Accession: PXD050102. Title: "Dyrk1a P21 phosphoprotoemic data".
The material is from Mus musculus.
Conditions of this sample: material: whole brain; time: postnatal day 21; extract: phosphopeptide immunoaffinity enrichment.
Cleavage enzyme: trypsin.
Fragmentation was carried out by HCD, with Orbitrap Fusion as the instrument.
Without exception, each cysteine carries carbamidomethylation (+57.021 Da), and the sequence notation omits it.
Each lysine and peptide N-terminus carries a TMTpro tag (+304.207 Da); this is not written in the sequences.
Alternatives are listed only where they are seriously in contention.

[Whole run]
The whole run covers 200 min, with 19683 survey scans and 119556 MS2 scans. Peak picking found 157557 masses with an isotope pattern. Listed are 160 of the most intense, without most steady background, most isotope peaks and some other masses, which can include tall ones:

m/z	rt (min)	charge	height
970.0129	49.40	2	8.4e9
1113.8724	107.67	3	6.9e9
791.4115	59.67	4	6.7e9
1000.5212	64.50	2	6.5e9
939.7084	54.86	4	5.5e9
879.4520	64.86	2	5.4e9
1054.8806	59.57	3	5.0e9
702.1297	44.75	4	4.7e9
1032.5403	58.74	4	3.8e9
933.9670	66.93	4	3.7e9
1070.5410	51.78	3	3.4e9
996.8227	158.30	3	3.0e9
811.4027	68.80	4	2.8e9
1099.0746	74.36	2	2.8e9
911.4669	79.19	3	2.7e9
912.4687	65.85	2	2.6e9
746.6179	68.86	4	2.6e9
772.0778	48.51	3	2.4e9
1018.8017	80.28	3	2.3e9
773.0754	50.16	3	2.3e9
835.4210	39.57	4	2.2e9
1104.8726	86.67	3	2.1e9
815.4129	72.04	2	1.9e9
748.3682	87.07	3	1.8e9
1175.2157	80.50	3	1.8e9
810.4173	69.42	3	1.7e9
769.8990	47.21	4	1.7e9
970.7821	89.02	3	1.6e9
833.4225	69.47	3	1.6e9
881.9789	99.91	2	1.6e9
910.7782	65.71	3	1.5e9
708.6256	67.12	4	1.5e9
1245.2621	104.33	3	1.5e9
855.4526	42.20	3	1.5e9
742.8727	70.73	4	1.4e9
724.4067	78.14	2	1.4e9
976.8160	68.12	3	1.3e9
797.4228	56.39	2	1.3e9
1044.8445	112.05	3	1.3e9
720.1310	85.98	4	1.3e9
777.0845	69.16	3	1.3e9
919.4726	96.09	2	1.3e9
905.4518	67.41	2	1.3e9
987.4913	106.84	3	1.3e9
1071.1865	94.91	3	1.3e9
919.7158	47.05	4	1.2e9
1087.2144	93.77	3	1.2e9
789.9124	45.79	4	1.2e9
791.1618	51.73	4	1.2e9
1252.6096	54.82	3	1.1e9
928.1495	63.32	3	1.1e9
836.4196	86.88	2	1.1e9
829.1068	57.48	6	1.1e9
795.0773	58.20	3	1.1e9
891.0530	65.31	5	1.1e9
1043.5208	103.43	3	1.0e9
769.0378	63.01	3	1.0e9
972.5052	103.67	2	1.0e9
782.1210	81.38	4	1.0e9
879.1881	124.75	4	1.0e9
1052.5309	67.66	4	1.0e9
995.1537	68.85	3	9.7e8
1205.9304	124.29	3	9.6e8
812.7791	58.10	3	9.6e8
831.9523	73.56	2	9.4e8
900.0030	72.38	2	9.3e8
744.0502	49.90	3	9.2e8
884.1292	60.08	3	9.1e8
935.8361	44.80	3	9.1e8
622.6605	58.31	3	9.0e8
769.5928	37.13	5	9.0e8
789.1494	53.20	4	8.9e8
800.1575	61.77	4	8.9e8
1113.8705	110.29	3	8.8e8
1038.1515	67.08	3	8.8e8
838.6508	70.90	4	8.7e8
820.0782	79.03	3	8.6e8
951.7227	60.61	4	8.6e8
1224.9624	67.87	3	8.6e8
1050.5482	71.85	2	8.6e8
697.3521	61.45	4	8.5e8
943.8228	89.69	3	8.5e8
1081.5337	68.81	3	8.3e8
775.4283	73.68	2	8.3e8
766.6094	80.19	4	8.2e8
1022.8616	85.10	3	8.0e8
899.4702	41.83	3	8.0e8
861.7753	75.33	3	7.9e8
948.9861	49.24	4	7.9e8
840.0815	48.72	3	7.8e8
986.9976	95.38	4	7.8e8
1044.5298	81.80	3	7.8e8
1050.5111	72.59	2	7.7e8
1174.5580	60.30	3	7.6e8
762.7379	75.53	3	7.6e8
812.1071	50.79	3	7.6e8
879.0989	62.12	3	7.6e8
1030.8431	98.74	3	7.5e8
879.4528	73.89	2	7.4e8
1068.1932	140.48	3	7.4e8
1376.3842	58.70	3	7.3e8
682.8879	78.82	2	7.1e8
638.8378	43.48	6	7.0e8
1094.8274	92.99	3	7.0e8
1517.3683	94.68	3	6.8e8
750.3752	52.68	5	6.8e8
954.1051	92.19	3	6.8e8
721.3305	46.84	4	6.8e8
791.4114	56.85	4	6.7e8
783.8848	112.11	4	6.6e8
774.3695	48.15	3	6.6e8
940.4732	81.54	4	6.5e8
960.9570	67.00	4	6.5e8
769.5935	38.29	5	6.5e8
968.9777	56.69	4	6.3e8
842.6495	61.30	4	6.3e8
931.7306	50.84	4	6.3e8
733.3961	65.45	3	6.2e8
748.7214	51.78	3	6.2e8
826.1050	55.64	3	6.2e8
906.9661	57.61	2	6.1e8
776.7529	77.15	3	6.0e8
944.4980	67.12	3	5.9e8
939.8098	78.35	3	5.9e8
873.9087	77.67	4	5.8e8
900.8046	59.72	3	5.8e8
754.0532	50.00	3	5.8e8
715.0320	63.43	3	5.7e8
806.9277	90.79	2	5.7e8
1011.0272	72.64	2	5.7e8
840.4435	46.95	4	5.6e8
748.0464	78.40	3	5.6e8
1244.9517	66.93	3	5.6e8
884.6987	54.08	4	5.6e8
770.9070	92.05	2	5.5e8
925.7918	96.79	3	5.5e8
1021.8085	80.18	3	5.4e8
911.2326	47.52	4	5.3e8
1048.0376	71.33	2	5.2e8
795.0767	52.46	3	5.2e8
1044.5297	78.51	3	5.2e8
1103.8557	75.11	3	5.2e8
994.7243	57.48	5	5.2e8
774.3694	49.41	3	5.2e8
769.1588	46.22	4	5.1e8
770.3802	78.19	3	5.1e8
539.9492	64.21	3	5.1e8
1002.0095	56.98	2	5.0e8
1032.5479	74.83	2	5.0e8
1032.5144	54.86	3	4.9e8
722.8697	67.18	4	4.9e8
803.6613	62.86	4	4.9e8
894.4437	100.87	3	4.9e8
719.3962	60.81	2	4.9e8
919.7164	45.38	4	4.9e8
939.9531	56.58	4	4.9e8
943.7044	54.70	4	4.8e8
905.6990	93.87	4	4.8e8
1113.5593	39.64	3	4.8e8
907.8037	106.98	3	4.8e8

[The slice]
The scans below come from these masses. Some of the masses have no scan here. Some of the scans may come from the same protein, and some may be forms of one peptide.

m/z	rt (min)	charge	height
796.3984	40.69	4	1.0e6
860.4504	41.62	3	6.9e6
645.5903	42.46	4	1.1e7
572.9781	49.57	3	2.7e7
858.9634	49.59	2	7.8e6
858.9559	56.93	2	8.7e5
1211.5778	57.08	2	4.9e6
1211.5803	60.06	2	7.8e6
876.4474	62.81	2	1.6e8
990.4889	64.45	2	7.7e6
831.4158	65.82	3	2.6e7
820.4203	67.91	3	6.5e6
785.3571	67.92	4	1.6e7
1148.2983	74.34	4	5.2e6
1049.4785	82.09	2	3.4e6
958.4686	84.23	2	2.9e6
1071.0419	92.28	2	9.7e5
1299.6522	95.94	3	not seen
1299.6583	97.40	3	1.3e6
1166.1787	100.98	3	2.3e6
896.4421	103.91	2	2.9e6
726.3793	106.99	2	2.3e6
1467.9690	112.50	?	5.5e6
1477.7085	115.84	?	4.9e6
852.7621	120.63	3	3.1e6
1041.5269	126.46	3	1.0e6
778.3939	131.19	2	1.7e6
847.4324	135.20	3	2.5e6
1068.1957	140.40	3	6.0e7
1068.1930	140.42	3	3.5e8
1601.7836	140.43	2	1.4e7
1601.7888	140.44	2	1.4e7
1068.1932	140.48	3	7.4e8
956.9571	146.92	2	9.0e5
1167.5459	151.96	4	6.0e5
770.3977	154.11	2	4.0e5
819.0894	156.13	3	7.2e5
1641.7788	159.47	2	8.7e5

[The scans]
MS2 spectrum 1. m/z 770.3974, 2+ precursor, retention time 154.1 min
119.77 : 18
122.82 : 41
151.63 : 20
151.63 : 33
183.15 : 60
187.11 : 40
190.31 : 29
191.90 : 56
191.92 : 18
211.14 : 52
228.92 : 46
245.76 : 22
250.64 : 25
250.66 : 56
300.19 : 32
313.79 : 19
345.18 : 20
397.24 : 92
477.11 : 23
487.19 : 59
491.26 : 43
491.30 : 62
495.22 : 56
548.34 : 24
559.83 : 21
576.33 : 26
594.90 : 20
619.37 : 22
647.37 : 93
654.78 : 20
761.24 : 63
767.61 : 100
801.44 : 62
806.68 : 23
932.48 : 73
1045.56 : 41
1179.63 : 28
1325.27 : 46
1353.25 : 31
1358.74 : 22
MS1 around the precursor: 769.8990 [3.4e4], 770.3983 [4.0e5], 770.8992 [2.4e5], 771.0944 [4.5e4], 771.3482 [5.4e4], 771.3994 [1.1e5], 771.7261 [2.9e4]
Best candidate: PSSAPGMLPLS[+79.9663]V
How sure: 99%
Protein: Nuclear distribution protein nudE-like 1 (Ndel1, Q9ERR1)
Assigned peaks: b4+ = 647.37; y4-H3PO4+ = 397.24; b7+ = 932.48; b6+ = 801.44; y4+ = 495.22; b8+ = 1045.56; y2-H3PO4+ = 187.11; y3-H3PO4+ = 300.19; b3+ = 576.33; a3+ = 548.34; a4+ = 619.37

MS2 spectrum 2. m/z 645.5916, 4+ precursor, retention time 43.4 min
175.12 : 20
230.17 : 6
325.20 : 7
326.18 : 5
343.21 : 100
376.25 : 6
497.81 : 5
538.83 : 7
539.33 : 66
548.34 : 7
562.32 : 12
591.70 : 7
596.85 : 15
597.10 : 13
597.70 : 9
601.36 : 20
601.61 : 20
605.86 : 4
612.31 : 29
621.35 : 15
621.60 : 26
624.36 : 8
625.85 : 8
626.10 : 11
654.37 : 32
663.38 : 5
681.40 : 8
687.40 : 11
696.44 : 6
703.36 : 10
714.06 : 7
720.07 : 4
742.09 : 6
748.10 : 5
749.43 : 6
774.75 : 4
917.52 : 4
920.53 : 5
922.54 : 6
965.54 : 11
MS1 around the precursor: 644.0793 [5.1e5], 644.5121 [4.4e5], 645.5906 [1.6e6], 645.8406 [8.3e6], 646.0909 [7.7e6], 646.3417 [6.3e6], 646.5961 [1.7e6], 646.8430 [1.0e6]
Best candidate: AANKT[+79.9663]PPKS[+79.9663]PGDPAR
How sure: 90%
Protein: Tubulin polymerization-promoting protein (Tppp, Q7TQD2)
Assigned peaks: y3+ = 343.21; y10-H3PO4++ = 654.37; y6+ = 612.31; y1+ = 175.12; y10++ = 703.36; y3-H2O+ = 325.20; b1+ = 376.25; y3-NH3+ = 326.18

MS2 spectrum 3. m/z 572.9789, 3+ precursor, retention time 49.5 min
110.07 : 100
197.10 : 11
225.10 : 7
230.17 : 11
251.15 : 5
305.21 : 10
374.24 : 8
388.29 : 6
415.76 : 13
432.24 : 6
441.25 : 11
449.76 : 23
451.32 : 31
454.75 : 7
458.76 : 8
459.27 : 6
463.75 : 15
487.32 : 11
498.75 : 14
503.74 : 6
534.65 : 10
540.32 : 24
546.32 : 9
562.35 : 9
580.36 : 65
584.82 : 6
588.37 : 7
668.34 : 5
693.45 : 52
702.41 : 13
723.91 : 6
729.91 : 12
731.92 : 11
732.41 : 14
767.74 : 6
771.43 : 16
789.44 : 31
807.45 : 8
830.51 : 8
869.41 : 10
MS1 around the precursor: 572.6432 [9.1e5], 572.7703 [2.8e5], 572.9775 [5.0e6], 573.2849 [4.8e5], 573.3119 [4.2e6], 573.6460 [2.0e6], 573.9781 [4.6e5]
Best candidate: S[+79.9663]LTNSHLEK
How sure: 98%
Protein: Sodium-coupled neutral amino acid symporter 1 (Slc38a1, Q8K2P7)
Assigned peaks: immonium H = 110.07; y2+ = 580.36; y3+ = 693.45; b5-H3PO4+ = 789.44; y1+ = 451.32; prec-H3PO4+++ = 540.32; b6-H3PO4++ = 463.75; y4++ = 415.76; b4-H3PO4+ = 702.41; internal SH-CO = 197.10; b2-H3PO4+ = 487.32; b5-H2O+ = 869.41; cleaved tag = 305.21; y2-H2O+ = 562.35; y4+ = 830.51; b3-H3PO4+ = 588.37; internal SH = 225.10; b8-H3PO4++ = 584.82; b6-H2O++ = 503.74; y5++ = 459.27; internal HL = 251.15; b3-H2O+ = 668.34

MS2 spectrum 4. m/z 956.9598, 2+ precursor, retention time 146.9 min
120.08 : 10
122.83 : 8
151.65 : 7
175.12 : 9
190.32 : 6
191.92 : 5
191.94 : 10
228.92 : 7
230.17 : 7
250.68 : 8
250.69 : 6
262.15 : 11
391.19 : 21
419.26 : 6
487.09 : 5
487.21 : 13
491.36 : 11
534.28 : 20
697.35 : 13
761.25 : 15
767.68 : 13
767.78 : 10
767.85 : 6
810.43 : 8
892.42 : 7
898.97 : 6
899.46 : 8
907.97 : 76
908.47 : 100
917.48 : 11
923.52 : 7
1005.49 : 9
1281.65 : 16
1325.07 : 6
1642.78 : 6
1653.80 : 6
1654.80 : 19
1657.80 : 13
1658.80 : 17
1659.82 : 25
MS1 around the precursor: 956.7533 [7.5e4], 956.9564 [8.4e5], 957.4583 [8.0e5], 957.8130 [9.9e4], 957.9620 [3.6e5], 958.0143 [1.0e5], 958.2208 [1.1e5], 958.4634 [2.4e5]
Best candidate: NDYLLGFLS[+79.9663]DESR
How sure: 99%
Protein: Secreted phosphoprotein 24 (Spp2, Q8K1I3)
Assigned peaks: prec-H3PO4++ isotope = 908.47; prec-H3PO4++ = 907.97; y3+ = 391.19; b2+ = 534.28; y11-H3PO4+ = 1281.65; b3+ = 697.35; y2+ = 262.15; immonium F = 120.08; y1+ = 175.12; y9-H3PO4+ = 1005.49; b4+ = 810.43; y8-H3PO4+ = 892.42; b5+ = 923.52; b1+ = 419.26

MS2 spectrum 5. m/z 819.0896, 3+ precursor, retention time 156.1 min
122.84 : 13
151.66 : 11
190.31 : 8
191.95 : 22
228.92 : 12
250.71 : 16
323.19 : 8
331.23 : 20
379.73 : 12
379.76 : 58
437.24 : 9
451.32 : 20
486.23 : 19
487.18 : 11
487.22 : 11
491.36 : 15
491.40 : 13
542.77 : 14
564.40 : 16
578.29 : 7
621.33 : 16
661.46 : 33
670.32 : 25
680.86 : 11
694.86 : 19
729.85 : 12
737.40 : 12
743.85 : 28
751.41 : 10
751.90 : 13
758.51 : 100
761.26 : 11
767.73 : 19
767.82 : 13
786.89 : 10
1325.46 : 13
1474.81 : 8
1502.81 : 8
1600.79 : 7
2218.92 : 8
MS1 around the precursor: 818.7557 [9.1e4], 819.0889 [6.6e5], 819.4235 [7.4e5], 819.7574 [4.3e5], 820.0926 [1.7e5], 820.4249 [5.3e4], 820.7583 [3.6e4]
Best candidate: RDS[+79.9663]LDLAS[+79.9663]DFLPPIK
How sure: 99%
Protein: Aquaporin-4 (Aqp4, A0A5F8MQ17)
Assigned peaks: y4+ = 758.51; y4++ = 379.76; y3+ = 661.46; b10-H3PO4++ = 743.85; b9-H3PO4++ = 670.32; y1+ = 451.32; y3++ = 331.23; b5++ = 486.23; y2+ = 564.40; b6++ = 542.77; b4-H3PO4++ = 379.73; b5-H3PO4++ = 437.24; b3-H3PO4++ = 323.19; b7++ = 578.29

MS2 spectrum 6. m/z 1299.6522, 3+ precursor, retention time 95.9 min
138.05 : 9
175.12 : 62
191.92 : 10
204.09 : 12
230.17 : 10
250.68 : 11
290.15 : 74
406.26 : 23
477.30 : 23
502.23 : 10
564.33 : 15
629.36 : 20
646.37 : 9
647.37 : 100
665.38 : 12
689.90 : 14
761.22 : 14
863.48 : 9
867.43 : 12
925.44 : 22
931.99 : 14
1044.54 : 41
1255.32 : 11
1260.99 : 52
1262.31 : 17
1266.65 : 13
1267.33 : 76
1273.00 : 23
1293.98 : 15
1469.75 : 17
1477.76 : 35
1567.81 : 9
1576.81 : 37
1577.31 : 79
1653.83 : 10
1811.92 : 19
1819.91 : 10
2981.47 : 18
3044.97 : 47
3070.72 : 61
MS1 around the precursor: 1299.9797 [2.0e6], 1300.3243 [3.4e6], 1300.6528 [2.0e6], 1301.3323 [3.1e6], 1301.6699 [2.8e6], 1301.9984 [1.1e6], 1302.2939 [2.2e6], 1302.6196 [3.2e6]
Best candidate: TAST[+79.9663]PTPPQTGGSLEPQPNGESPQVAVIIRPDDR
How sure: 45%
Could also be: TASTPT[+79.9663]PPQTGGSLEPQPNGESPQVAVIIRPDDR [35%]; TASTPTPPQTGGS[+79.9663]LEPQPNGESPQVAVIIRPDDR [5%]
The doubt is over which residue is modified.
Protein: Eukaryotic translation initiation factor 4 gamma 1 (Eif4g1, Q6NZJ6)
Assigned peaks under the best match: b4-H3PO4+ = 647.37; y30++ isotope = 1577.31; y2+ = 290.15; y1+ = 175.12; y19++ = 1044.54; y30++ = 1576.81; y28++ = 1477.76; b1+ = 406.26; b2+ = 477.30; b6-H2O+ = 925.44; b13-H3PO4+ = 1469.75; prec-NH3+++ = 1293.98; b3+ = 564.33; y12++ = 689.90; y17++ = 931.99; y4+ = 502.23; y30-H2O++ = 1567.81

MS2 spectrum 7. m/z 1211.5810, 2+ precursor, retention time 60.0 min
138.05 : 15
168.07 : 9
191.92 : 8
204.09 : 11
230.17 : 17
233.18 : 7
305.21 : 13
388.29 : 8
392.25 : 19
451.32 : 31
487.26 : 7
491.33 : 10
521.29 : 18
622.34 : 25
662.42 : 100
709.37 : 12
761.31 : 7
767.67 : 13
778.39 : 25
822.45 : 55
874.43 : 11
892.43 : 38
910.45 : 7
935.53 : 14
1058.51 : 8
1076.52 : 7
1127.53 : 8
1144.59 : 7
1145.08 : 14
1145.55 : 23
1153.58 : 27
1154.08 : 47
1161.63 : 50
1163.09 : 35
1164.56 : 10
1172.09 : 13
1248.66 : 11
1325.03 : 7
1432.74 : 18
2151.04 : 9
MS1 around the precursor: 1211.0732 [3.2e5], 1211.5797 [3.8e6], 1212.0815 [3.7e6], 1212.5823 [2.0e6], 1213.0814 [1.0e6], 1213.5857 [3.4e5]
Best candidate: SETSS[+79.9663]NPSSPEICPNK
How sure: 75%
Could also be: SETSSNPS[+79.9663]SPEICPNK [20%]
The doubt is over which residue is modified.
Protein: Rap1 GTPase-activating protein 2 (Rap1gap2, Q5SVL6)
Assigned peaks under the best match: y3+ = 662.42; y4+ = 822.45; y7+ = 1161.63; b6-H3PO4+ = 892.43; y1+ = 451.32; b3+ = 622.34; b5-H3PO4+ = 778.39; b1+ = 392.25; b2+ = 521.29; y10+ = 1432.74; y5+ = 935.53; cleaved tag = 305.21; b4+ = 709.37; y8+ = 1248.66; y7-NH3+ = 1144.59; b8-H3PO4+ = 1076.52

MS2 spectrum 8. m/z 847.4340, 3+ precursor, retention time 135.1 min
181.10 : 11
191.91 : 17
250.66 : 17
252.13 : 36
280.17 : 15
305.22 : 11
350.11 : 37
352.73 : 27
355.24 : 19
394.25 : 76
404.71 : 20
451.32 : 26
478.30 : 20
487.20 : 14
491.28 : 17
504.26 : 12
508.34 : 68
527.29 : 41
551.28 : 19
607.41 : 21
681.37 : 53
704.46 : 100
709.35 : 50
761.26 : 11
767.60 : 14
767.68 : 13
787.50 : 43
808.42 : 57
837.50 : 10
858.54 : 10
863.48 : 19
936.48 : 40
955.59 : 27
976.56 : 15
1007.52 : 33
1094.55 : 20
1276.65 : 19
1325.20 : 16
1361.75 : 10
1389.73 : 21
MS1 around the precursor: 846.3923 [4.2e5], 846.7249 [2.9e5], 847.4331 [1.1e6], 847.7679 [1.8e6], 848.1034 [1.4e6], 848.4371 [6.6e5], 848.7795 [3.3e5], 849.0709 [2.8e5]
Best candidate: MDSAVQASLS[+79.9663]LPAT[+79.9663]PVGK
How sure: 90%
Could also be: MDSAVQAS[+79.9663]LSLPAT[+79.9663]PVGK [5%]
The doubt is over which residue is modified.
Protein: Nuclear distribution protein nudE-like 1 (Ndel1, Q9ERR1)
Assigned peaks under the best match: y4+ = 704.46; y5-H3PO4++ = 394.25; y2+ = 508.34; b5+ = 808.42; b4+ = 709.35; y5-H3PO4+ = 787.50; y7++ = 527.29; b6+ = 936.48; internal PAT[+79.9663] = 350.11; b7+ = 1007.52; y4++ = 352.73; y7-H3PO4+ = 955.59; y1+ = 451.32; b11-H3PO4+ = 1389.73; y3+ = 607.41; b8+ = 1094.55; y7-H3PO4++ = 478.30; b10-H3PO4+ = 1276.65; b2+ = 551.28; cleaved tag = 305.22; y6-H3PO4+ = 858.54

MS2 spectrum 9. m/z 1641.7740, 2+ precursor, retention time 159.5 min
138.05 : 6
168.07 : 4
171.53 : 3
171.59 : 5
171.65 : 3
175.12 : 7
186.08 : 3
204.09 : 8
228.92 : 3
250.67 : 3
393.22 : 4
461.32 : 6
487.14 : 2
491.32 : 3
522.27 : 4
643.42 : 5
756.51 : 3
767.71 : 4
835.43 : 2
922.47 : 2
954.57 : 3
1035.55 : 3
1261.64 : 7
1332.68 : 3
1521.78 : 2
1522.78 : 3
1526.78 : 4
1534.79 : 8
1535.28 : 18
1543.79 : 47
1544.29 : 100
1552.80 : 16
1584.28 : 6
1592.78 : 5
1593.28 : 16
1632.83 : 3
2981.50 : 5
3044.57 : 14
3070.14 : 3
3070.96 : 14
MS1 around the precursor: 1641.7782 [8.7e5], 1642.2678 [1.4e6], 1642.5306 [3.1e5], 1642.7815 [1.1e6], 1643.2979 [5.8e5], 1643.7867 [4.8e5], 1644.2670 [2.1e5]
Best candidate: RLS[+79.9663]LES[+79.9663]EGANEGATAAPELSALEEAFR
How sure: 85%
Could also be: RLS[+79.9663]LESEGANEGAT[+79.9663]AAPELSALEEAFR [5%]
The doubt is over which residue is modified.
Protein: Tubulin polymerization-promoting protein (Tppp, Q7TQD2)
Assigned peaks under the best match: prec-H3PO4++ isotope = 1593.28; y11+ = 1261.64; y1+ = 175.12; b1+ = 461.32; prec-H3PO4++ = 1592.78; b3-H3PO4+ = 643.42; y3+ = 393.22; y4+ = 522.27; y12+ = 1332.68; y9+ = 1035.55; y16+ = 1632.83; b4-H3PO4+ = 756.51; y8+ = 922.47; y7+ = 835.43

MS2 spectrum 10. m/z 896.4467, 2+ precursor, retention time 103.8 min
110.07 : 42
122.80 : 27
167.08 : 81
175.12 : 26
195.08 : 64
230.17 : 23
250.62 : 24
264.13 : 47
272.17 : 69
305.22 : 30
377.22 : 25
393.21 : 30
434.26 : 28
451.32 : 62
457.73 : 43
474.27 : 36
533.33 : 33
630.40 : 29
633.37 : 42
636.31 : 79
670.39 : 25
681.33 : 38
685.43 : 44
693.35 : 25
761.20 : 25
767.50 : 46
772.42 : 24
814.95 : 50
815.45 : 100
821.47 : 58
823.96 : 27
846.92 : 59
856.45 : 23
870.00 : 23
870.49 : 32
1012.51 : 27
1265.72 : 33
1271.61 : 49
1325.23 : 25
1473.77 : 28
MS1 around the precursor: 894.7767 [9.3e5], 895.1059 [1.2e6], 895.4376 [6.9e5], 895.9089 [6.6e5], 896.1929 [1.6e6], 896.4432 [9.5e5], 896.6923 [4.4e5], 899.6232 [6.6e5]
Best candidate: unknown

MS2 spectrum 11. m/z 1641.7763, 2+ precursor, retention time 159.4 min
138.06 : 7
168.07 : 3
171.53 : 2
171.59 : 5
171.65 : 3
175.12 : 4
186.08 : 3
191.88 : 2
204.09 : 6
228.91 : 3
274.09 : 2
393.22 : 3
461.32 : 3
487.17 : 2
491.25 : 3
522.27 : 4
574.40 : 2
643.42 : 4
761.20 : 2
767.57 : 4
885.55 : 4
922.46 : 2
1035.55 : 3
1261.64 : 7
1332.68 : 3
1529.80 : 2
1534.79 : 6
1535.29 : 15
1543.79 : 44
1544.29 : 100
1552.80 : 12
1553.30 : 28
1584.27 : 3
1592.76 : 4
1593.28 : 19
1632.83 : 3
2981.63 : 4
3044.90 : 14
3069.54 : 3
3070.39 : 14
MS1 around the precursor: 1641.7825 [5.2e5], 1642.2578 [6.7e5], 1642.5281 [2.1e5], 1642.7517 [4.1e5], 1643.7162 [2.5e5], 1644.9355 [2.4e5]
The same precursor as scan 9 and at about the same time. The peaks in common include scan 9's y1+, y3+, y4+, y8+, y9+, y11+, y12+ and y16+.
Best candidate: RLS[+79.9663]LES[+79.9663]EGANEGATAAPELSALEEAFR
How sure: 65%
Could also be: RLS[+79.9663]LESEGANEGAT[+79.9663]AAPELSALEEAFR [20%]
The doubt is over which residue is modified.
Protein: Tubulin polymerization-promoting protein (Tppp, Q7TQD2)
Assigned peaks under the best match: y11+ = 1261.64; y1+ = 175.12; y4+ = 522.27; b3-H3PO4+ = 643.42; b5-H3PO4+ = 885.55; y3+ = 393.22; b1+ = 461.32; y9+ = 1035.55; y16+ = 1632.83; y12+ = 1332.68; b2+ = 574.40; y8+ = 922.46

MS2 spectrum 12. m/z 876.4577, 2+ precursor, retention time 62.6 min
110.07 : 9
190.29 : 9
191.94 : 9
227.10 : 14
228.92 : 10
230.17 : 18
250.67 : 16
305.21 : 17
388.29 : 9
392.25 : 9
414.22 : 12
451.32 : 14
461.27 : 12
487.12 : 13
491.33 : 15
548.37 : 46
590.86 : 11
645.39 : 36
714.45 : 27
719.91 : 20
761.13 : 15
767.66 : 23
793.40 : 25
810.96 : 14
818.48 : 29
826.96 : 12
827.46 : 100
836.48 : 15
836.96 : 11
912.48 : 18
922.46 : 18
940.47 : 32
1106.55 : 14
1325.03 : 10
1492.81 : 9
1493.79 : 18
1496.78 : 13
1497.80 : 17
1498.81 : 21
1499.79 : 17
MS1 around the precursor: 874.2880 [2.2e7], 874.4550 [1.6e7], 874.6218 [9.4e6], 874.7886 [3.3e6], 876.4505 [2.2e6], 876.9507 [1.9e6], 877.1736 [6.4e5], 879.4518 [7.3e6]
Best candidate: GTENSFPS[+79.9663]PK
How sure: 90%
Protein: Nuclear distribution protein nudE-like 1 (Ndel1, Q9ERR1)
Assigned peaks: prec-H3PO4++ = 827.46; y2+ = 548.37; b6+ = 940.47; y4-H3PO4+ = 714.45; b5+ = 793.40; b6-H2O+ = 922.46; a6+ = 912.48; cleaved tag = 305.21; y1+ = 451.32; b8-H3PO4+ = 1106.55

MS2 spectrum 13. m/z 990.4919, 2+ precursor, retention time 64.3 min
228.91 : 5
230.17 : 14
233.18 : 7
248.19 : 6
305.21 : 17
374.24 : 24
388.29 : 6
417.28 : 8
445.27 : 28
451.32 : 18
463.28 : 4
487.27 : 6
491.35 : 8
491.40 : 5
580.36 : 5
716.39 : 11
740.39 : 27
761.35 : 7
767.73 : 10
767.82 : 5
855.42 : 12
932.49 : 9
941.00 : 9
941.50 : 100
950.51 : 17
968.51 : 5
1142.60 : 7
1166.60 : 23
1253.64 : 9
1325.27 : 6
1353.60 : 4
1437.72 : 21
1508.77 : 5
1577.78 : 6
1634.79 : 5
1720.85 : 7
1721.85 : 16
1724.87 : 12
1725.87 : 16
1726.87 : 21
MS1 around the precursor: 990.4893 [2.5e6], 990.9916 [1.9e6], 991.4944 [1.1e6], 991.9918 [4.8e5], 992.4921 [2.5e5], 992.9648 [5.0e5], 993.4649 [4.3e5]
Best candidate: S[+79.9663]APSSPTLDCEK
How sure: 95%
Protein: Nuclear distribution protein nudE-like 1 (Ndel1, Q9ERR1)
Assigned peaks: prec-H3PO4++ = 941.50; b2-H3PO4+ = 445.27; y3+ = 740.39; y7+ = 1166.60; y10+ = 1437.72; y1+ = 451.32; cleaved tag = 305.21; y4+ = 855.42; b5-H3PO4+ = 716.39; y8+ = 1253.64; b9-H3PO4+ = 1142.60; y5+ = 968.51; y2+ = 580.36; y11+ = 1508.77

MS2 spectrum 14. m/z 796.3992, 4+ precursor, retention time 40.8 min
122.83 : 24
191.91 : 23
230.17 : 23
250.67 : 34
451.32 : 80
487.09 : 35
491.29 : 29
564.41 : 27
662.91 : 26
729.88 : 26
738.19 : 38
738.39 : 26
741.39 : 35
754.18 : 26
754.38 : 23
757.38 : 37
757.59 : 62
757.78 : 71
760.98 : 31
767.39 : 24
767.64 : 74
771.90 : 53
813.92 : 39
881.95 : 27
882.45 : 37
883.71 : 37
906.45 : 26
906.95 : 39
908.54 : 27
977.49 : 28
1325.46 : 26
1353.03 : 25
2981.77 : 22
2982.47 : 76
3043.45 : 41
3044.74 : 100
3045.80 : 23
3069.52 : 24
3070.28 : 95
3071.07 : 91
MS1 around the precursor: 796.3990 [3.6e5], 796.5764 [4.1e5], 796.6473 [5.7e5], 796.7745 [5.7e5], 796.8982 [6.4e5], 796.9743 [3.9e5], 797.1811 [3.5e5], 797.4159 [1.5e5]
Best candidate: CDS[+79.9663]ASSTPKTPDGGHSSQEIK at M+1
How sure: 25%
Could also be: CDSASST[+79.9663]PKTPDGGHSSQEIK at M+1 [20%]; CDSAS[+79.9663]STPKTPDGGHSSQEIK at M+1 [15%]; CDSASSTPKT[+79.9663]PDGGHSSQEIK at M+1 [15%]
The doubt is over which residue is modified.
Protein: Rap1 GTPase-activating protein 2 (Rap1gap2, Q5SVL6), if the peptide is right
Assigned peaks under the best match: y1+ = 451.32; y5+ = 908.54; y2+ = 564.41; y11++ = 729.88; y20+++ = 906.45

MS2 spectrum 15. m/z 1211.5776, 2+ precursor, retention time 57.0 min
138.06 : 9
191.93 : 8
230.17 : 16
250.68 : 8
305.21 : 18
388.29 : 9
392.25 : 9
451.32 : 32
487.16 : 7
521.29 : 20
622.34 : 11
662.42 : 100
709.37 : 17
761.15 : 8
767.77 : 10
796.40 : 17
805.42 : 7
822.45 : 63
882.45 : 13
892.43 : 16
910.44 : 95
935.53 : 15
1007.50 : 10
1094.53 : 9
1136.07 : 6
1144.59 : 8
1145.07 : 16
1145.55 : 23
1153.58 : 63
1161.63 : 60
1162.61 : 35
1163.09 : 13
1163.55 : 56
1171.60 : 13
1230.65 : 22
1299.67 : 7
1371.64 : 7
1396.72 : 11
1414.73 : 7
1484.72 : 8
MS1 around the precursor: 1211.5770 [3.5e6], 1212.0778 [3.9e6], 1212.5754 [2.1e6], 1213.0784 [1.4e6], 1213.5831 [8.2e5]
Best candidate: SETSSNPSS[+79.9663]PEICPNK
How sure: 99%
Protein: Rap1 GTPase-activating protein 2 (Rap1gap2, Q5SVL6)
Assigned peaks: y3+ = 662.42; b6+ = 910.44; y4+ = 822.45; y7+ = 1161.63; b9-H3PO4+ = 1163.55; y1+ = 451.32; y8-H3PO4+ = 1230.65; b2+ = 521.29; cleaved tag = 305.21; b4+ = 709.37; b5+ = 796.40; b6-H2O+ = 892.43; y5+ = 935.53; a6+ = 882.45; b3+ = 622.34; b7+ = 1007.50; b8+ = 1094.53; b1+ = 392.25; y10-H3PO4+ = 1414.73; y4-NH3+ = 805.42

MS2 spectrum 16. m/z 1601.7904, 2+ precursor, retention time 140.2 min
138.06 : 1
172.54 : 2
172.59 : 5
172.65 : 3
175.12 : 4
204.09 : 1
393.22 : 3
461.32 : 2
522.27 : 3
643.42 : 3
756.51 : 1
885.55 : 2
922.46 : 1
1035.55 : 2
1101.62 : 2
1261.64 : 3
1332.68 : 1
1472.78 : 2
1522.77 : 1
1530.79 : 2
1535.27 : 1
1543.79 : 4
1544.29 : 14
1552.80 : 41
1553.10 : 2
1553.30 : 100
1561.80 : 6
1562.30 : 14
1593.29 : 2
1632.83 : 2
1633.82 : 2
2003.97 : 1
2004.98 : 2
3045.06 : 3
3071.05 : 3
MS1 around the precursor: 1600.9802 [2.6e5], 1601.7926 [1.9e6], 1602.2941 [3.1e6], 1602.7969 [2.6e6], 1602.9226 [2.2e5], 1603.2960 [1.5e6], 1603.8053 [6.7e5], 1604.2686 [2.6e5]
Compared with scan 9, the neutral mass is about 79.97 Da lighter. The peaks in common include that scan's y1+, y3+, y4+, y8+, y9+, y11+, y12+ and y16+.
Best candidate: RLS[+79.9663]LESEGANEGATAAPELSALEEAFR
How sure: 95%
Protein: Tubulin polymerization-promoting protein (Tppp, Q7TQD2)
Assigned peaks: prec-H3PO4++ isotope = 1553.30; prec-H3PO4++ = 1552.80; y1+ = 175.12; b3-H3PO4+ = 643.42; y4+ = 522.27; y11+ = 1261.64; y3+ = 393.22; b1+ = 461.32; y16+ isotope = 1633.82; y9+ = 1035.55; b5-H3PO4+ = 885.55; y16+ = 1632.83; b11-H3PO4+ = 1472.78; y20+ isotope = 2004.98; b7-H3PO4+ = 1101.62; y12+ = 1332.68; b4-H3PO4+ = 756.51; y8+ = 922.46; y20+ = 2003.97

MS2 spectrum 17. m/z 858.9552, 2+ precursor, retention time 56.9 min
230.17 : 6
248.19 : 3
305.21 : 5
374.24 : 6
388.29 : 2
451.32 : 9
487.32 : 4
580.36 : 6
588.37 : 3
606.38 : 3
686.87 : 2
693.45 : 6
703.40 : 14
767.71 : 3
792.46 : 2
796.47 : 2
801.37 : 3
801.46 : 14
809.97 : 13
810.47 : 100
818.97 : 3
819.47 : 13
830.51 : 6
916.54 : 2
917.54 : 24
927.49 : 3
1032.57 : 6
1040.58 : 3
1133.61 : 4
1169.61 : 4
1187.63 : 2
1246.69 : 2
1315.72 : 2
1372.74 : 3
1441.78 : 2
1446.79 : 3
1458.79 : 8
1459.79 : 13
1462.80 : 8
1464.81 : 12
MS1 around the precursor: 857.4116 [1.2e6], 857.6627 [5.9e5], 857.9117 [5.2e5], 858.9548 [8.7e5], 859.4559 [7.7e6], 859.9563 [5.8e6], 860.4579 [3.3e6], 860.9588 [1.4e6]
Same neutral mass as scan 3, at another charge, but 7 min later. The peaks in common include scan 3's y1+, y2+, y3+ and y4+.
Best candidate: S[+79.9663]LTNSHLEK
How sure: 85%
Protein: Sodium-coupled neutral amino acid symporter 1 (Slc38a1, Q8K2P7)
Assigned peaks: y5+ = 917.54; prec-H3PO4++ = 809.97; y1+ = 451.32; y2+ = 580.36; y4+ = 830.51; y3+ = 693.45; cleaved tag = 305.21; b2-H3PO4+ = 487.32; b3-H3PO4+ = 588.37

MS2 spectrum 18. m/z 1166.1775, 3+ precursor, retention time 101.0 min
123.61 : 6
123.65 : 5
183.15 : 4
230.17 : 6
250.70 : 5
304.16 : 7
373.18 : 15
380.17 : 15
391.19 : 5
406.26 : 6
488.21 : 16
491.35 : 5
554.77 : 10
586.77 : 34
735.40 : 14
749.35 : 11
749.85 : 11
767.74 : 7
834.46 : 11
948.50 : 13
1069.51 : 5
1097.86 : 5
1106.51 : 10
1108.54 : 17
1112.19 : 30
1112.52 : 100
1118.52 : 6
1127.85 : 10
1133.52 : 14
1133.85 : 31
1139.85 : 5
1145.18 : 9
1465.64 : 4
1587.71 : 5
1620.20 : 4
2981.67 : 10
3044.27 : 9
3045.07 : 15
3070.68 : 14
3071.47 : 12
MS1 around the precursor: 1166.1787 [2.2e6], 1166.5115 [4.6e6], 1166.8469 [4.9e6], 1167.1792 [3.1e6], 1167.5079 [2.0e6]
Best candidate: TNTNVNCPIECFM[+15.9949]PLDVQADRDDS[+79.9663]RE
How sure: 90%
Protein: Fibronectin (Fn1, P11276)
Assigned peaks: y10-H3PO4++ = 586.77; prec-H3PO4+++ isotope = 1133.85; b7+ = 1108.54; y4-H3PO4+ = 488.21; y3-H3PO4+ = 373.18; y6-H3PO4++ = 380.17; b4+ = 735.40; prec-H3PO4+++ = 1133.52; b6+ = 948.50; b5+ = 834.46; y13-H3PO4++ isotope = 749.85; y13-H3PO4++ = 749.35; y2+ = 304.16; b1+ = 406.26

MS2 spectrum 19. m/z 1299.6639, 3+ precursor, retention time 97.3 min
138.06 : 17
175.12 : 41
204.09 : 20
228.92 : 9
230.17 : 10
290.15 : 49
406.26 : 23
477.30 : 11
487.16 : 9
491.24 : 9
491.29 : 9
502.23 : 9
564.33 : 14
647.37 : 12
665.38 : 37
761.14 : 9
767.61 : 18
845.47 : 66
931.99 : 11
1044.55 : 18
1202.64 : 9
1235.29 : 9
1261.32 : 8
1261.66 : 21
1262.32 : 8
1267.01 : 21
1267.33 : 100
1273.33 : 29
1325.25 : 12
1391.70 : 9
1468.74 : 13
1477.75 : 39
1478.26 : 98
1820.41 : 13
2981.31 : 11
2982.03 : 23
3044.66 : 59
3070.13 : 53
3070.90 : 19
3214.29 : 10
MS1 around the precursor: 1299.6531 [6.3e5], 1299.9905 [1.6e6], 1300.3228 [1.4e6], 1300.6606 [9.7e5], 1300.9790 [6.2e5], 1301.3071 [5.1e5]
Best candidate: TASTPT[+79.9663]PPQTGGSLEPQPNGESPQVAVIIRPDDR
How sure: 85%
Protein: Eukaryotic translation initiation factor 4 gamma 1 (Eif4g1, Q6NZJ6)
Assigned peaks: y28++ isotope = 1478.26; b6-H3PO4+ = 845.47; y2+ = 290.15; y1+ = 175.12; y28++ = 1477.75; b4+ = 665.38; b1+ = 406.26; y19++ = 1044.55; b3+ = 564.33; y28-H2O++ = 1468.74; b4-H2O+ = 647.37; b2+ = 477.30; y17++ = 931.99; y4+ = 502.23

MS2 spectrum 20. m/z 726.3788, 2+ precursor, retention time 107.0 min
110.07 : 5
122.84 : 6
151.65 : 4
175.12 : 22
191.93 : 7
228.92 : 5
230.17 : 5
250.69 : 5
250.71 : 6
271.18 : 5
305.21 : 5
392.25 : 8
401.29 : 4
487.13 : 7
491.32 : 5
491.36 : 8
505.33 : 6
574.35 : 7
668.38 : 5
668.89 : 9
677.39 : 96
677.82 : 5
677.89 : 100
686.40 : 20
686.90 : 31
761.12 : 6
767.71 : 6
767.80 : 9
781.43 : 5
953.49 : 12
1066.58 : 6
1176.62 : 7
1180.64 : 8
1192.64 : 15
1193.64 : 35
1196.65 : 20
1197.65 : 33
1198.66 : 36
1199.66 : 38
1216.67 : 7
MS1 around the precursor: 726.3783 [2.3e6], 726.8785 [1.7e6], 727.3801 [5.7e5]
Best candidate: SLS[+79.9663]YSEILR
How sure: 75%
Could also be: SLSYS[+79.9663]EILR [15%]
The doubt is over which residue is modified.
Protein: Engulfment and cell motility protein 2 (Elmo2, Q8BHL5)
Assigned peaks under the best match: prec-H3PO4++ isotope = 677.89; prec-H3PO4++ = 677.39; y1+ = 175.12; b6-H3PO4+ = 953.49; b1+ = 392.25; b3-H3PO4+ = 574.35; b7-H3PO4+ = 1066.58; b2+ = 505.33; cleaved tag = 305.21; y2-NH3+ = 271.18; y3+ = 401.29

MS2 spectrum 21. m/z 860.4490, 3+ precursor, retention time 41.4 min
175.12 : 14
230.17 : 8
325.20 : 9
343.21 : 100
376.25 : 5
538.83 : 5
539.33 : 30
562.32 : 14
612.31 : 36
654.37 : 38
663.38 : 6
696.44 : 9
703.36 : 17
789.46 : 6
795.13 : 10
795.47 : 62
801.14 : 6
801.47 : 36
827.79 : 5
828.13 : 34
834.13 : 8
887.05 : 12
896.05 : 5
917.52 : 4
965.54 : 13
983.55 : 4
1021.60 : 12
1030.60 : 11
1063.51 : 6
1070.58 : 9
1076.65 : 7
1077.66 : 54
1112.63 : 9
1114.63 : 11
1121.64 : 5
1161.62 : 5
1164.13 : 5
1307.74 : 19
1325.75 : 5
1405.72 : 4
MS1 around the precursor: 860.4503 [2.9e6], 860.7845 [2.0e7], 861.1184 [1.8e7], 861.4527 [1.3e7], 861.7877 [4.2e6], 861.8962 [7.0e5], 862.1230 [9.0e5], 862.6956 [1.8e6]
The same neutral mass as scan 2, at another charge, but 2 min earlier. Shared peaks include scan 2's b1+, y1+, y3+, y6+ and y10++.
Best candidate: AANKT[+79.9663]PPKS[+79.9663]PGDPAR
How sure: 90%
Protein: Tubulin polymerization-promoting protein (Tppp, Q7TQD2)
Assigned peaks: y3+ = 343.21; y10-H3PO4++ = 654.37; y6+ = 612.31; y10-H3PO4+ = 1307.74; y10++ = 703.36; y1+ = 175.12; y3-H2O+ = 325.20; prec-H3PO4+++ = 827.79; b1+ = 376.25; y10+ = 1405.72

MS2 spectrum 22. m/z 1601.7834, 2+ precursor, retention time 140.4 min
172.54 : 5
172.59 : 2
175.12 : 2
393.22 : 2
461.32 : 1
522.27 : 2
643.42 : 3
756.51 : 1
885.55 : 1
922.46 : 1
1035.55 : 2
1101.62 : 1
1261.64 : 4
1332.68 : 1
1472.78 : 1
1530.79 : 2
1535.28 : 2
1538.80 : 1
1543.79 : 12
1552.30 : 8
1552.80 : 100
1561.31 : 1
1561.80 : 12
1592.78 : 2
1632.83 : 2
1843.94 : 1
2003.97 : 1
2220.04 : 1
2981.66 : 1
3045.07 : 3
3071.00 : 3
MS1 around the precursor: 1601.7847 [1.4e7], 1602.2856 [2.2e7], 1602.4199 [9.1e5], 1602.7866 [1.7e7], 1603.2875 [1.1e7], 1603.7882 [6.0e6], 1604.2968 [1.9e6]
The same precursor as scan 16 and at about the same time. The peaks in common include scan 16's y3+, y4+, y8+, y9+, y11+, y12+, y16+ and y20+.
Best candidate: RLS[+79.9663]LESEGANEGATAAPELSALEEAFR
How sure: 98%
Protein: Tubulin polymerization-promoting protein (Tppp, Q7TQD2)
Assigned peaks: prec-H3PO4++ = 1552.80; y11+ = 1261.64; b3-H3PO4+ = 643.42; y16+ = 1632.83; y1+ = 175.12; y9+ = 1035.55; y3+ = 393.22; prec-H2O++ = 1592.78; y4+ = 522.27; b7-H3PO4+ = 1101.62; y20+ = 2003.97; b1+ = 461.32; y12+ = 1332.68; b16-H3PO4+ = 1843.94; y8+ = 922.46; b11-H3PO4+ = 1472.78; b4-H3PO4+ = 756.51; y22+ = 2220.04; b5-H3PO4+ = 885.55

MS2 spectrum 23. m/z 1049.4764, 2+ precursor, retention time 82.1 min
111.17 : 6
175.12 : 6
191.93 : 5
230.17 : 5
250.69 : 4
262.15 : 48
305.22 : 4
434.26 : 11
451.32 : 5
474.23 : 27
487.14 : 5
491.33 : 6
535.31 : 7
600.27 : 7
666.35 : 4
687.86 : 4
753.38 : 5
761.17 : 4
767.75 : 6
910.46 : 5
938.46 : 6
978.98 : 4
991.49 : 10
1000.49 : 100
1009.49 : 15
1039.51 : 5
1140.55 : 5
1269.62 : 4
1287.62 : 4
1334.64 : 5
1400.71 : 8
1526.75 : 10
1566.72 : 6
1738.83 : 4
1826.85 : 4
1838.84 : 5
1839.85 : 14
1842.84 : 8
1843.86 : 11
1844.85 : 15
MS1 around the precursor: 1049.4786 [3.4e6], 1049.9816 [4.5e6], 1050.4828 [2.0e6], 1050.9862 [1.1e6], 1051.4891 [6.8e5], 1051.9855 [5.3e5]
Best candidate: ETMSGQTTFLGS[+79.9663]PDSR
How sure: 99%
Protein: Oxysterol-binding protein-related protein 5 (Osbpl5, Q9ER64)
Assigned peaks: prec-H3PO4++ = 1000.49; y2+ = 262.15; y4+ = 474.23; b1+ = 434.26; b12-H3PO4+ = 1526.75; b10+ = 1400.71; b2+ = 535.31; y6-H3PO4+ = 600.27; y1+ = 175.12; b6+ = 938.46; y15-H3PO4+ = 1566.72; b8+ = 1140.55; y13-H3PO4+ = 1334.64; b7+ = 1039.51; b4+ = 753.38; a6+ = 910.46; b14-H3PO4+ = 1738.83; b3+ = 666.35; cleaved tag = 305.22; b9-H2O+ = 1269.62; b9+ = 1287.62

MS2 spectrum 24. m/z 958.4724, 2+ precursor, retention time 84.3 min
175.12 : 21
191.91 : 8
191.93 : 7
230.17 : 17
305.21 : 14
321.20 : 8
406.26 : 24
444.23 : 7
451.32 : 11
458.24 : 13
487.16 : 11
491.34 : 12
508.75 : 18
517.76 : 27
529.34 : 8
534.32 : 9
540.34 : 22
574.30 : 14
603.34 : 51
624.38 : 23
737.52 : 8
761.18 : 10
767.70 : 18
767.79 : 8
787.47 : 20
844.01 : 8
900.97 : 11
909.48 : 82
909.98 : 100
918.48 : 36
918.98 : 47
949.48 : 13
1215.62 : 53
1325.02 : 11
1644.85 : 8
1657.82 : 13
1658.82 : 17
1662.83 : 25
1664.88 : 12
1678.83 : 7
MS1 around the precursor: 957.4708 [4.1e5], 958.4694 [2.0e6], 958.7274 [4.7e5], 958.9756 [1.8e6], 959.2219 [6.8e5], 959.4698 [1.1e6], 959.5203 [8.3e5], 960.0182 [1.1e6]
Best candidate: TQS[+79.9663]PGGCSVEAVLAR
How sure: 90%
Protein: Protein HEXIM2 (Hexim2, Q3TVI4)
Assigned peaks: prec-H3PO4++ isotope = 909.98; prec-H3PO4++ = 909.48; y12+ = 1215.62; b3-H3PO4+ = 603.34; b1+ = 406.26; y1+ = 175.12; cleaved tag = 305.21; b2+ = 534.32; y5+ = 529.34

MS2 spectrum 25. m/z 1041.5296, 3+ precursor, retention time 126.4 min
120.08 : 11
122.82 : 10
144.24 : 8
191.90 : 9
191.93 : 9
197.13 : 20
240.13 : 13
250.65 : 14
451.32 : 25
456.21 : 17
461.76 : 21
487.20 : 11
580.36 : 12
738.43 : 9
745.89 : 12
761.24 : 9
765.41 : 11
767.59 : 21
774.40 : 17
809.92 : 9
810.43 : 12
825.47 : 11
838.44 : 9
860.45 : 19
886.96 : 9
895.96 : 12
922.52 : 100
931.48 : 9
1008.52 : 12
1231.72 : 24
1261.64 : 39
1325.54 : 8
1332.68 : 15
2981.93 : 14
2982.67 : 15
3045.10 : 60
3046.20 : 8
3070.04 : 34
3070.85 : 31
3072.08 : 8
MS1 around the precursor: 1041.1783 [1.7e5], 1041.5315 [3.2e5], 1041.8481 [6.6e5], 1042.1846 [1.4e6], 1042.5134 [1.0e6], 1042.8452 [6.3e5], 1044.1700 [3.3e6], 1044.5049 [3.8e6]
Best candidate: RLSLESEGANEGATAAPELSALEEAFR
How sure: 60%
Protein: Tubulin polymerization-promoting protein (Tppp, Q7TQD2), if the peptide is right
Assigned peaks: y11+ = 1261.64; b14++ = 860.45; b12++ = 774.40; y12+ = 1332.68; internal AAP = 240.13; b11++ = 745.89; b13++ isotope = 810.43; b15++ = 895.96; immonium F = 120.08; b16++ = 931.48; b13++ = 809.92; b15-H2O++ = 886.96

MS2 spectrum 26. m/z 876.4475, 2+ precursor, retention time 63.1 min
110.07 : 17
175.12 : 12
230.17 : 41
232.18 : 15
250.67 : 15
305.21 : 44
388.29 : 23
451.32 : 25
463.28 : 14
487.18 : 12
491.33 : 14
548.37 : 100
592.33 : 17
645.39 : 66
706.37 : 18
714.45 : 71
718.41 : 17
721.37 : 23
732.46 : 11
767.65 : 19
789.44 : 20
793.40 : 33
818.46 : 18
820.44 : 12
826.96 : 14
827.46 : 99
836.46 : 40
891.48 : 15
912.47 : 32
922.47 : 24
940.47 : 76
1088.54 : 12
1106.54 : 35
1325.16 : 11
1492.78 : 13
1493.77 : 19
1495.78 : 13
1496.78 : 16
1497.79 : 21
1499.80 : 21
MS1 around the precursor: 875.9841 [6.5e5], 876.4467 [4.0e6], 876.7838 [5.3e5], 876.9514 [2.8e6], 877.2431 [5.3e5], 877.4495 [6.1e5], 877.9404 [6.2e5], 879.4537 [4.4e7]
Same precursor as scan 12. The peaks in common include scan 12's b5+, b6+, y1+ and y2+.
Best candidate: GTENSFPS[+79.9663]PK
How sure: 99%
Protein: Nuclear distribution protein nudE-like 1 (Ndel1, Q9ERR1)
Assigned peaks: y2+ = 548.37; prec-H3PO4++ = 827.46; b6+ = 940.47; y4-H3PO4+ = 714.45; cleaved tag = 305.21; b8-H3PO4+ = 1106.54; b5+ = 793.40; a6+ = 912.47; y1+ = 451.32; b6-H2O+ = 922.47; b4+ = 706.37; b3+ = 592.33; b2+ = 463.28

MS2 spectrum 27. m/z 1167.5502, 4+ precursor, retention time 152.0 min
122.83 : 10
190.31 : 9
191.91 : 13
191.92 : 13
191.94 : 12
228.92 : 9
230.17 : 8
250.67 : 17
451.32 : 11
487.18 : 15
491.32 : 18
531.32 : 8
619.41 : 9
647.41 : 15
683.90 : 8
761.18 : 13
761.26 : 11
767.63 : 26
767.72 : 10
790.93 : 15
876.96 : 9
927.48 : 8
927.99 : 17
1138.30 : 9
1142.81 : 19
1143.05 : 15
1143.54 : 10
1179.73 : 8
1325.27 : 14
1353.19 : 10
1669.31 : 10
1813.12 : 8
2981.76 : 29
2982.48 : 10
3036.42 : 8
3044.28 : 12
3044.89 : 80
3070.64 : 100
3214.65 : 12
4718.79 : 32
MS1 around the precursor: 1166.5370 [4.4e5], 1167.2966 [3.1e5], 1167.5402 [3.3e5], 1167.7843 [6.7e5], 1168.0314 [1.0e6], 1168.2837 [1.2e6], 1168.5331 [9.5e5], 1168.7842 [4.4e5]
Best candidate: no reliable match

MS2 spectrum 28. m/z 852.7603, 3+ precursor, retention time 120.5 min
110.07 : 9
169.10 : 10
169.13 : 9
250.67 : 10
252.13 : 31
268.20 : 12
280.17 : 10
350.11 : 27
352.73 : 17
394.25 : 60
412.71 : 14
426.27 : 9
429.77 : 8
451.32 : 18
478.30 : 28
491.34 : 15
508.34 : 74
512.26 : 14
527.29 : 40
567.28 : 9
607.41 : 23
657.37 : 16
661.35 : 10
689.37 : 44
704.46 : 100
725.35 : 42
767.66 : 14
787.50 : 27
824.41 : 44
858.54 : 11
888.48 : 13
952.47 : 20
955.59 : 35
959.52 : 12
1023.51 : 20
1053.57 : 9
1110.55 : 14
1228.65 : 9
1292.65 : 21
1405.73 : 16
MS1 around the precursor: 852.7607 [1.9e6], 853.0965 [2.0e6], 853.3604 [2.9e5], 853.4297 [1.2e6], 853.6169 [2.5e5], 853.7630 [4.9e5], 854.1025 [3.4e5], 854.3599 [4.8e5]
Against scan 8, the neutral mass is about 15.98 Da heavier. The peaks in common include that scan's y1+, y2+, y3+, y4+, y4++ and y7++. Shifted by that mass: that scan's b5+ to 824.41, b6+ to 952.47, b7+ to 1023.51, b8+ to 1110.55.
Best candidate: M[+15.9949]DSAVQASLS[+79.9663]LPAT[+79.9663]PVGK
How sure: 95%
Protein: Nuclear distribution protein nudE-like 1 (Ndel1, Q9ERR1)
Assigned peaks: y4+ = 704.46; y2+ = 508.34; y5-H3PO4++ = 394.25; b5+ = 824.41; b4+ = 725.35; y7++ = 527.29; y7-H3PO4+ = 955.59; y7-H3PO4++ = 478.30; internal PAT[+79.9663] = 350.11; y5-H3PO4+ = 787.50; y3+ = 607.41; b10-H3PO4+ = 1292.65; b6+ = 952.47; b7+ = 1023.51; y1+ = 451.32; y4++ = 352.73; b11-H3PO4+ = 1405.73; b8+ = 1110.55; b6-CH4SO+ = 888.48; b7-CH4SO+ = 959.52; y6-H3PO4+ = 858.54; internal PA = 169.10; b4-CH4SO+ = 661.35; y7+ = 1053.57; b2+ = 567.28; y6-H3PO4++ = 429.77

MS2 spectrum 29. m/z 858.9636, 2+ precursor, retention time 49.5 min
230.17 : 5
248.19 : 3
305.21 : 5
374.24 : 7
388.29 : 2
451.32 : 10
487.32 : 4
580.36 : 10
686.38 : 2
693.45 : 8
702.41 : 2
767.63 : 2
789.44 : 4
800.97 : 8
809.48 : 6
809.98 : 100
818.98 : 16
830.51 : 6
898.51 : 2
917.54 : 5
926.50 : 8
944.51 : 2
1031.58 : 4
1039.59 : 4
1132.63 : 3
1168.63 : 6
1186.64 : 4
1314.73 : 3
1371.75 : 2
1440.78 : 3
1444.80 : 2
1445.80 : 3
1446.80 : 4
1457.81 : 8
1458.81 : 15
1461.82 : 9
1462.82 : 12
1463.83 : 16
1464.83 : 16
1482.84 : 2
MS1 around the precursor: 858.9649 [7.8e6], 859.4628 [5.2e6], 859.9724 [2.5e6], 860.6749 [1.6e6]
The same neutral mass as scan 3, at another charge and at about the same time. Recurring here: that scan's y1+, y2+, y3+ and y4+.
Best candidate: S[+79.9663]LTNSHLEK
How sure: 99%
Protein: Sodium-coupled neutral amino acid symporter 1 (Slc38a1, Q8K2P7)
Assigned peaks: prec-H3PO4++ = 809.98; y1+ = 451.32; y2+ = 580.36; y3+ = 693.45; b6-H3PO4+ = 926.50; y4+ = 830.51; b8-H3PO4+ = 1168.63; cleaved tag = 305.21; y5+ = 917.54; b7-H3PO4+ = 1039.59; b5-H3PO4+ = 789.44; b2-H3PO4+ = 487.32; y6+ = 1031.58; y7+ = 1132.63; b4-H3PO4+ = 702.41

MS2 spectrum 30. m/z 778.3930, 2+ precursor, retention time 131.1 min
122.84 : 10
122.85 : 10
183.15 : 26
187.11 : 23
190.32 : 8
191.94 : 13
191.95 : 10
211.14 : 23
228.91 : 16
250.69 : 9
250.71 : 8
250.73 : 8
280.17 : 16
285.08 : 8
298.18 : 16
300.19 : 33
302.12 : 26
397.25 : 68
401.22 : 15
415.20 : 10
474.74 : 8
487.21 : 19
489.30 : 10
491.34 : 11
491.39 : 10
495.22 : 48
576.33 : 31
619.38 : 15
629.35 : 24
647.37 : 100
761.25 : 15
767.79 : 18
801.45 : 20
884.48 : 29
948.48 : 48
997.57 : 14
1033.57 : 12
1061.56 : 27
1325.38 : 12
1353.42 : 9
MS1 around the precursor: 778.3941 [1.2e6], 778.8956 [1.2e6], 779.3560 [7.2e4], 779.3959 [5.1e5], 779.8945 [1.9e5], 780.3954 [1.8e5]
Compared with scan 1, this peptide measures about 15.99 Da heavier. Shared peaks include scan 1's b3+, b4+, b6+ and y4+. Moved by the same mass: that scan's b7+ to 948.48, b8+ to 1061.56.
Best candidate: PSSAPGM[+15.9949]LPLS[+79.9663]V
How sure: 99%
Protein: Nuclear distribution protein nudE-like 1 (Ndel1, Q9ERR1)
Assigned peaks: b4+ = 647.37; y4-H3PO4+ = 397.25; b7+ = 948.48; y4+ = 495.22; y3-H3PO4+ = 300.19; b3+ = 576.33; b7-CH4SO+ = 884.48; b8+ = 1061.56; internal PGM[+15.9949] = 302.12; internal LP-CO = 183.15; b4-H2O+ = 629.35; internal LP = 211.14; y2-H3PO4+ = 187.11; b6+ = 801.45; a4+ = 619.38; a8+ = 1033.57; internal PGM[+15.9949]L = 415.20; b2+ = 489.30; y2+ = 285.08

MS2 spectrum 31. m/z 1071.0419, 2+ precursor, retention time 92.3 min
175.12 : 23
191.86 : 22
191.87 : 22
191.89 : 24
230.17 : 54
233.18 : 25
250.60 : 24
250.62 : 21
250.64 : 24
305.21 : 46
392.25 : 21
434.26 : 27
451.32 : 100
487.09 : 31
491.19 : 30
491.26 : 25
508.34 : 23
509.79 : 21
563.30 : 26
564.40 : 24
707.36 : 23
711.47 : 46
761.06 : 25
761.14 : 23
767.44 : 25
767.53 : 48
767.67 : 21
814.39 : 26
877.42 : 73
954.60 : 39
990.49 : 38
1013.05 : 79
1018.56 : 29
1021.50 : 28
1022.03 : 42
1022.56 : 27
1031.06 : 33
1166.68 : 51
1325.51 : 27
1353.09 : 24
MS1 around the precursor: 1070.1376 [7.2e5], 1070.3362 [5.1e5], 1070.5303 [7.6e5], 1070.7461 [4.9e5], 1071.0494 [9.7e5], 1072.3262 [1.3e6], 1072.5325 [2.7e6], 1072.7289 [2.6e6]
Best candidate: EEGSS[+79.9663]TPDGSVFIK
How sure: 55%
Could also be: EEGSST[+79.9663]PDGSVFIK [40%]
The doubt is over which residue is modified.
Protein: Tetratricopeptide repeat protein 33 (Ttc33, Q9D6K7)
Assigned peaks under the best match: y1+ = 451.32; b6-H3PO4+ = 877.42; y8+ = 1166.68; y3+ = 711.47; cleaved tag = 305.21; y6+ = 954.60; b1+ = 434.26; b2+ = 563.30; y2+ = 564.40; b4+ = 707.36

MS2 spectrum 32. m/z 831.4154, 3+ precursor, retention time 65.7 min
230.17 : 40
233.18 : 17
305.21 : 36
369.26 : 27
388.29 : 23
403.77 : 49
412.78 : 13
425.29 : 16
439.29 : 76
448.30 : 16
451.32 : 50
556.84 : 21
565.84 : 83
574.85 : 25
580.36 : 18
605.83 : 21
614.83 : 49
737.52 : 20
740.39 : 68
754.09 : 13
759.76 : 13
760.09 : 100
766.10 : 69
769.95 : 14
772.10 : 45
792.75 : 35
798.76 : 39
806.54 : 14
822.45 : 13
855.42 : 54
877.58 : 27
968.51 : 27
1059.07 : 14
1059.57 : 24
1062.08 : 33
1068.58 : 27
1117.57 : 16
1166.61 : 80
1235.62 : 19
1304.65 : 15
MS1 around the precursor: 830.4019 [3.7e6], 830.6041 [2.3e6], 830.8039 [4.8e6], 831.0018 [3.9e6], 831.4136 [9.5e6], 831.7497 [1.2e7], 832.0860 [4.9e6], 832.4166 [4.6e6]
Relative to scan 13, this peptide measures about 512.26 Da heavier. The peaks in common include scan 13's y1+, y2+, y3+, y4+, y5+ and y7+.
Best candidate: KS[+79.9663]APSS[+79.9663]PTLDCEK
How sure: 85%
Could also be: KSAPS[+79.9663]S[+79.9663]PTLDCEK [5%]; KS[+79.9663]APS[+79.9663]SPTLDCEK [5%]
The doubt is over which residue is modified.
Protein: Nuclear distribution protein nudE-like 1 (Ndel1, Q9ERR1)
Assigned peaks under the best match: y7+ = 1166.61; b3-H3PO4++ = 439.29; y3+ = 740.39; y4+ = 855.42; y1+ = 451.32; b2-H3PO4++ = 403.77; b6-H3PO4++ = 614.83; prec-H3PO4+++ = 798.76; cleaved tag = 305.21; b3-H3PO4+ = 877.58; y5+ = 968.51; b1++ = 369.26; b1+ = 737.52; y8-H3PO4+ = 1235.62; y2+ = 580.36; b2-H3PO4+ = 806.54

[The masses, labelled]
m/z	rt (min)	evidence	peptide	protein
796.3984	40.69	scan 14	CDS[+79.9663]ASSTPKTPDGGHSSQEIK at M+1 (only a guess)	Rap1gap2, if the peptide is right
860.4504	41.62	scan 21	AANKT[+79.9663]PPKS[+79.9663]PGDPAR	Tppp
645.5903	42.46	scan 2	AANKT[+79.9663]PPKS[+79.9663]PGDPAR	Tppp
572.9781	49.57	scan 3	S[+79.9663]LTNSHLEK	Slc38a1
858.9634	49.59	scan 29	S[+79.9663]LTNSHLEK	Slc38a1
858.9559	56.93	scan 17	S[+79.9663]LTNSHLEK	Slc38a1
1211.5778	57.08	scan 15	SETSSNPSS[+79.9663]PEICPNK	Rap1gap2
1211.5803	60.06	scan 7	SETSS[+79.9663]NPSSPEICPNK (site uncertain)	Rap1gap2
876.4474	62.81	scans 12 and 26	GTENSFPS[+79.9663]PK	Ndel1
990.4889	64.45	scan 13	S[+79.9663]APSSPTLDCEK	Ndel1
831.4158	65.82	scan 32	KS[+79.9663]APSS[+79.9663]PTLDCEK (site uncertain)	Ndel1
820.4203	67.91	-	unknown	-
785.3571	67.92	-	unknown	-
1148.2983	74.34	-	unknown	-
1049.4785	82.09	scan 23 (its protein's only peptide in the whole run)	ETMSGQTTFLGS[+79.9663]PDSR	Osbpl5 (rests on one peptide)
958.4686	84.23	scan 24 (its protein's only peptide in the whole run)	TQS[+79.9663]PGGCSVEAVLAR	Hexim2 (rests on one peptide)
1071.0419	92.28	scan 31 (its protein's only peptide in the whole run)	EEGSS[+79.9663]TPDGSVFIK (site uncertain)	Ttc33 (rests on one peptide)
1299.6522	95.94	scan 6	TAST[+79.9663]PTPPQTGGSLEPQPNGESPQVAVIIRPDDR (site uncertain)	Eif4g1
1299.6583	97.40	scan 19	TASTPT[+79.9663]PPQTGGSLEPQPNGESPQVAVIIRPDDR	Eif4g1
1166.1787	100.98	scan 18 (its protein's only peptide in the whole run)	TNTNVNCPIECFM[+15.9949]PLDVQADRDDS[+79.9663]RE	Fn1 (rests on one peptide)
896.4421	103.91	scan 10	unknown	-
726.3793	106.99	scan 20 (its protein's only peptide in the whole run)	SLS[+79.9663]YSEILR (site uncertain)	Elmo2 (rests on one peptide)
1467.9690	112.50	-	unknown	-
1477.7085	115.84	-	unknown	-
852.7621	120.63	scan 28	M[+15.9949]DSAVQASLS[+79.9663]LPAT[+79.9663]PVGK	Ndel1
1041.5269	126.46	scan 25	RLSLESEGANEGATAAPELSALEEAFR (uncertain)	Tppp, if the peptide is right
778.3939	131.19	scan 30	PSSAPGM[+15.9949]LPLS[+79.9663]V	Ndel1
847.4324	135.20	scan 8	MDSAVQASLS[+79.9663]LPAT[+79.9663]PVGK (site uncertain)	Ndel1
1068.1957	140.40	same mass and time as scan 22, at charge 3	RLS[+79.9663]LESEGANEGATAAPELSALEEAFR	Tppp
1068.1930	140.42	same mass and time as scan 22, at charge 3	RLS[+79.9663]LESEGANEGATAAPELSALEEAFR	Tppp
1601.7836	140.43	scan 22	RLS[+79.9663]LESEGANEGATAAPELSALEEAFR	Tppp
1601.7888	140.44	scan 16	RLS[+79.9663]LESEGANEGATAAPELSALEEAFR	Tppp
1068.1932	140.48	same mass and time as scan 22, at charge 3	RLS[+79.9663]LESEGANEGATAAPELSALEEAFR	Tppp
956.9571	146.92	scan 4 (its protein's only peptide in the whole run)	NDYLLGFLS[+79.9663]DESR	Spp2 (rests on one peptide)
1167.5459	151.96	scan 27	unknown	-
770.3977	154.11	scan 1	PSSAPGMLPLS[+79.9663]V	Ndel1
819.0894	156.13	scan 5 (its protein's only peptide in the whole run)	RDS[+79.9663]LDLAS[+79.9663]DFLPPIK	Aqp4 (rests on one peptide)
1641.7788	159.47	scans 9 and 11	RLS[+79.9663]LES[+79.9663]EGANEGATAAPELSALEEAFR (site uncertain)	Tppp

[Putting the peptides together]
- Scans 1, 8, 12, 13, 26, 28, 30 and 32: 5 peptides of Nuclear distribution protein nudE-like 1 (Ndel1, Q9ERR1). These scans cover residues 193-233 and 334-345 of its 345 residues.
- Scans 2, 9, 11, 16, 21 and 22: 2 peptides of Tubulin polymerization-promoting protein (Tppp, Q7TQD2). These scans cover residues 11-25 and 29-55 of its 218 residues. Scan 25 may belong here too.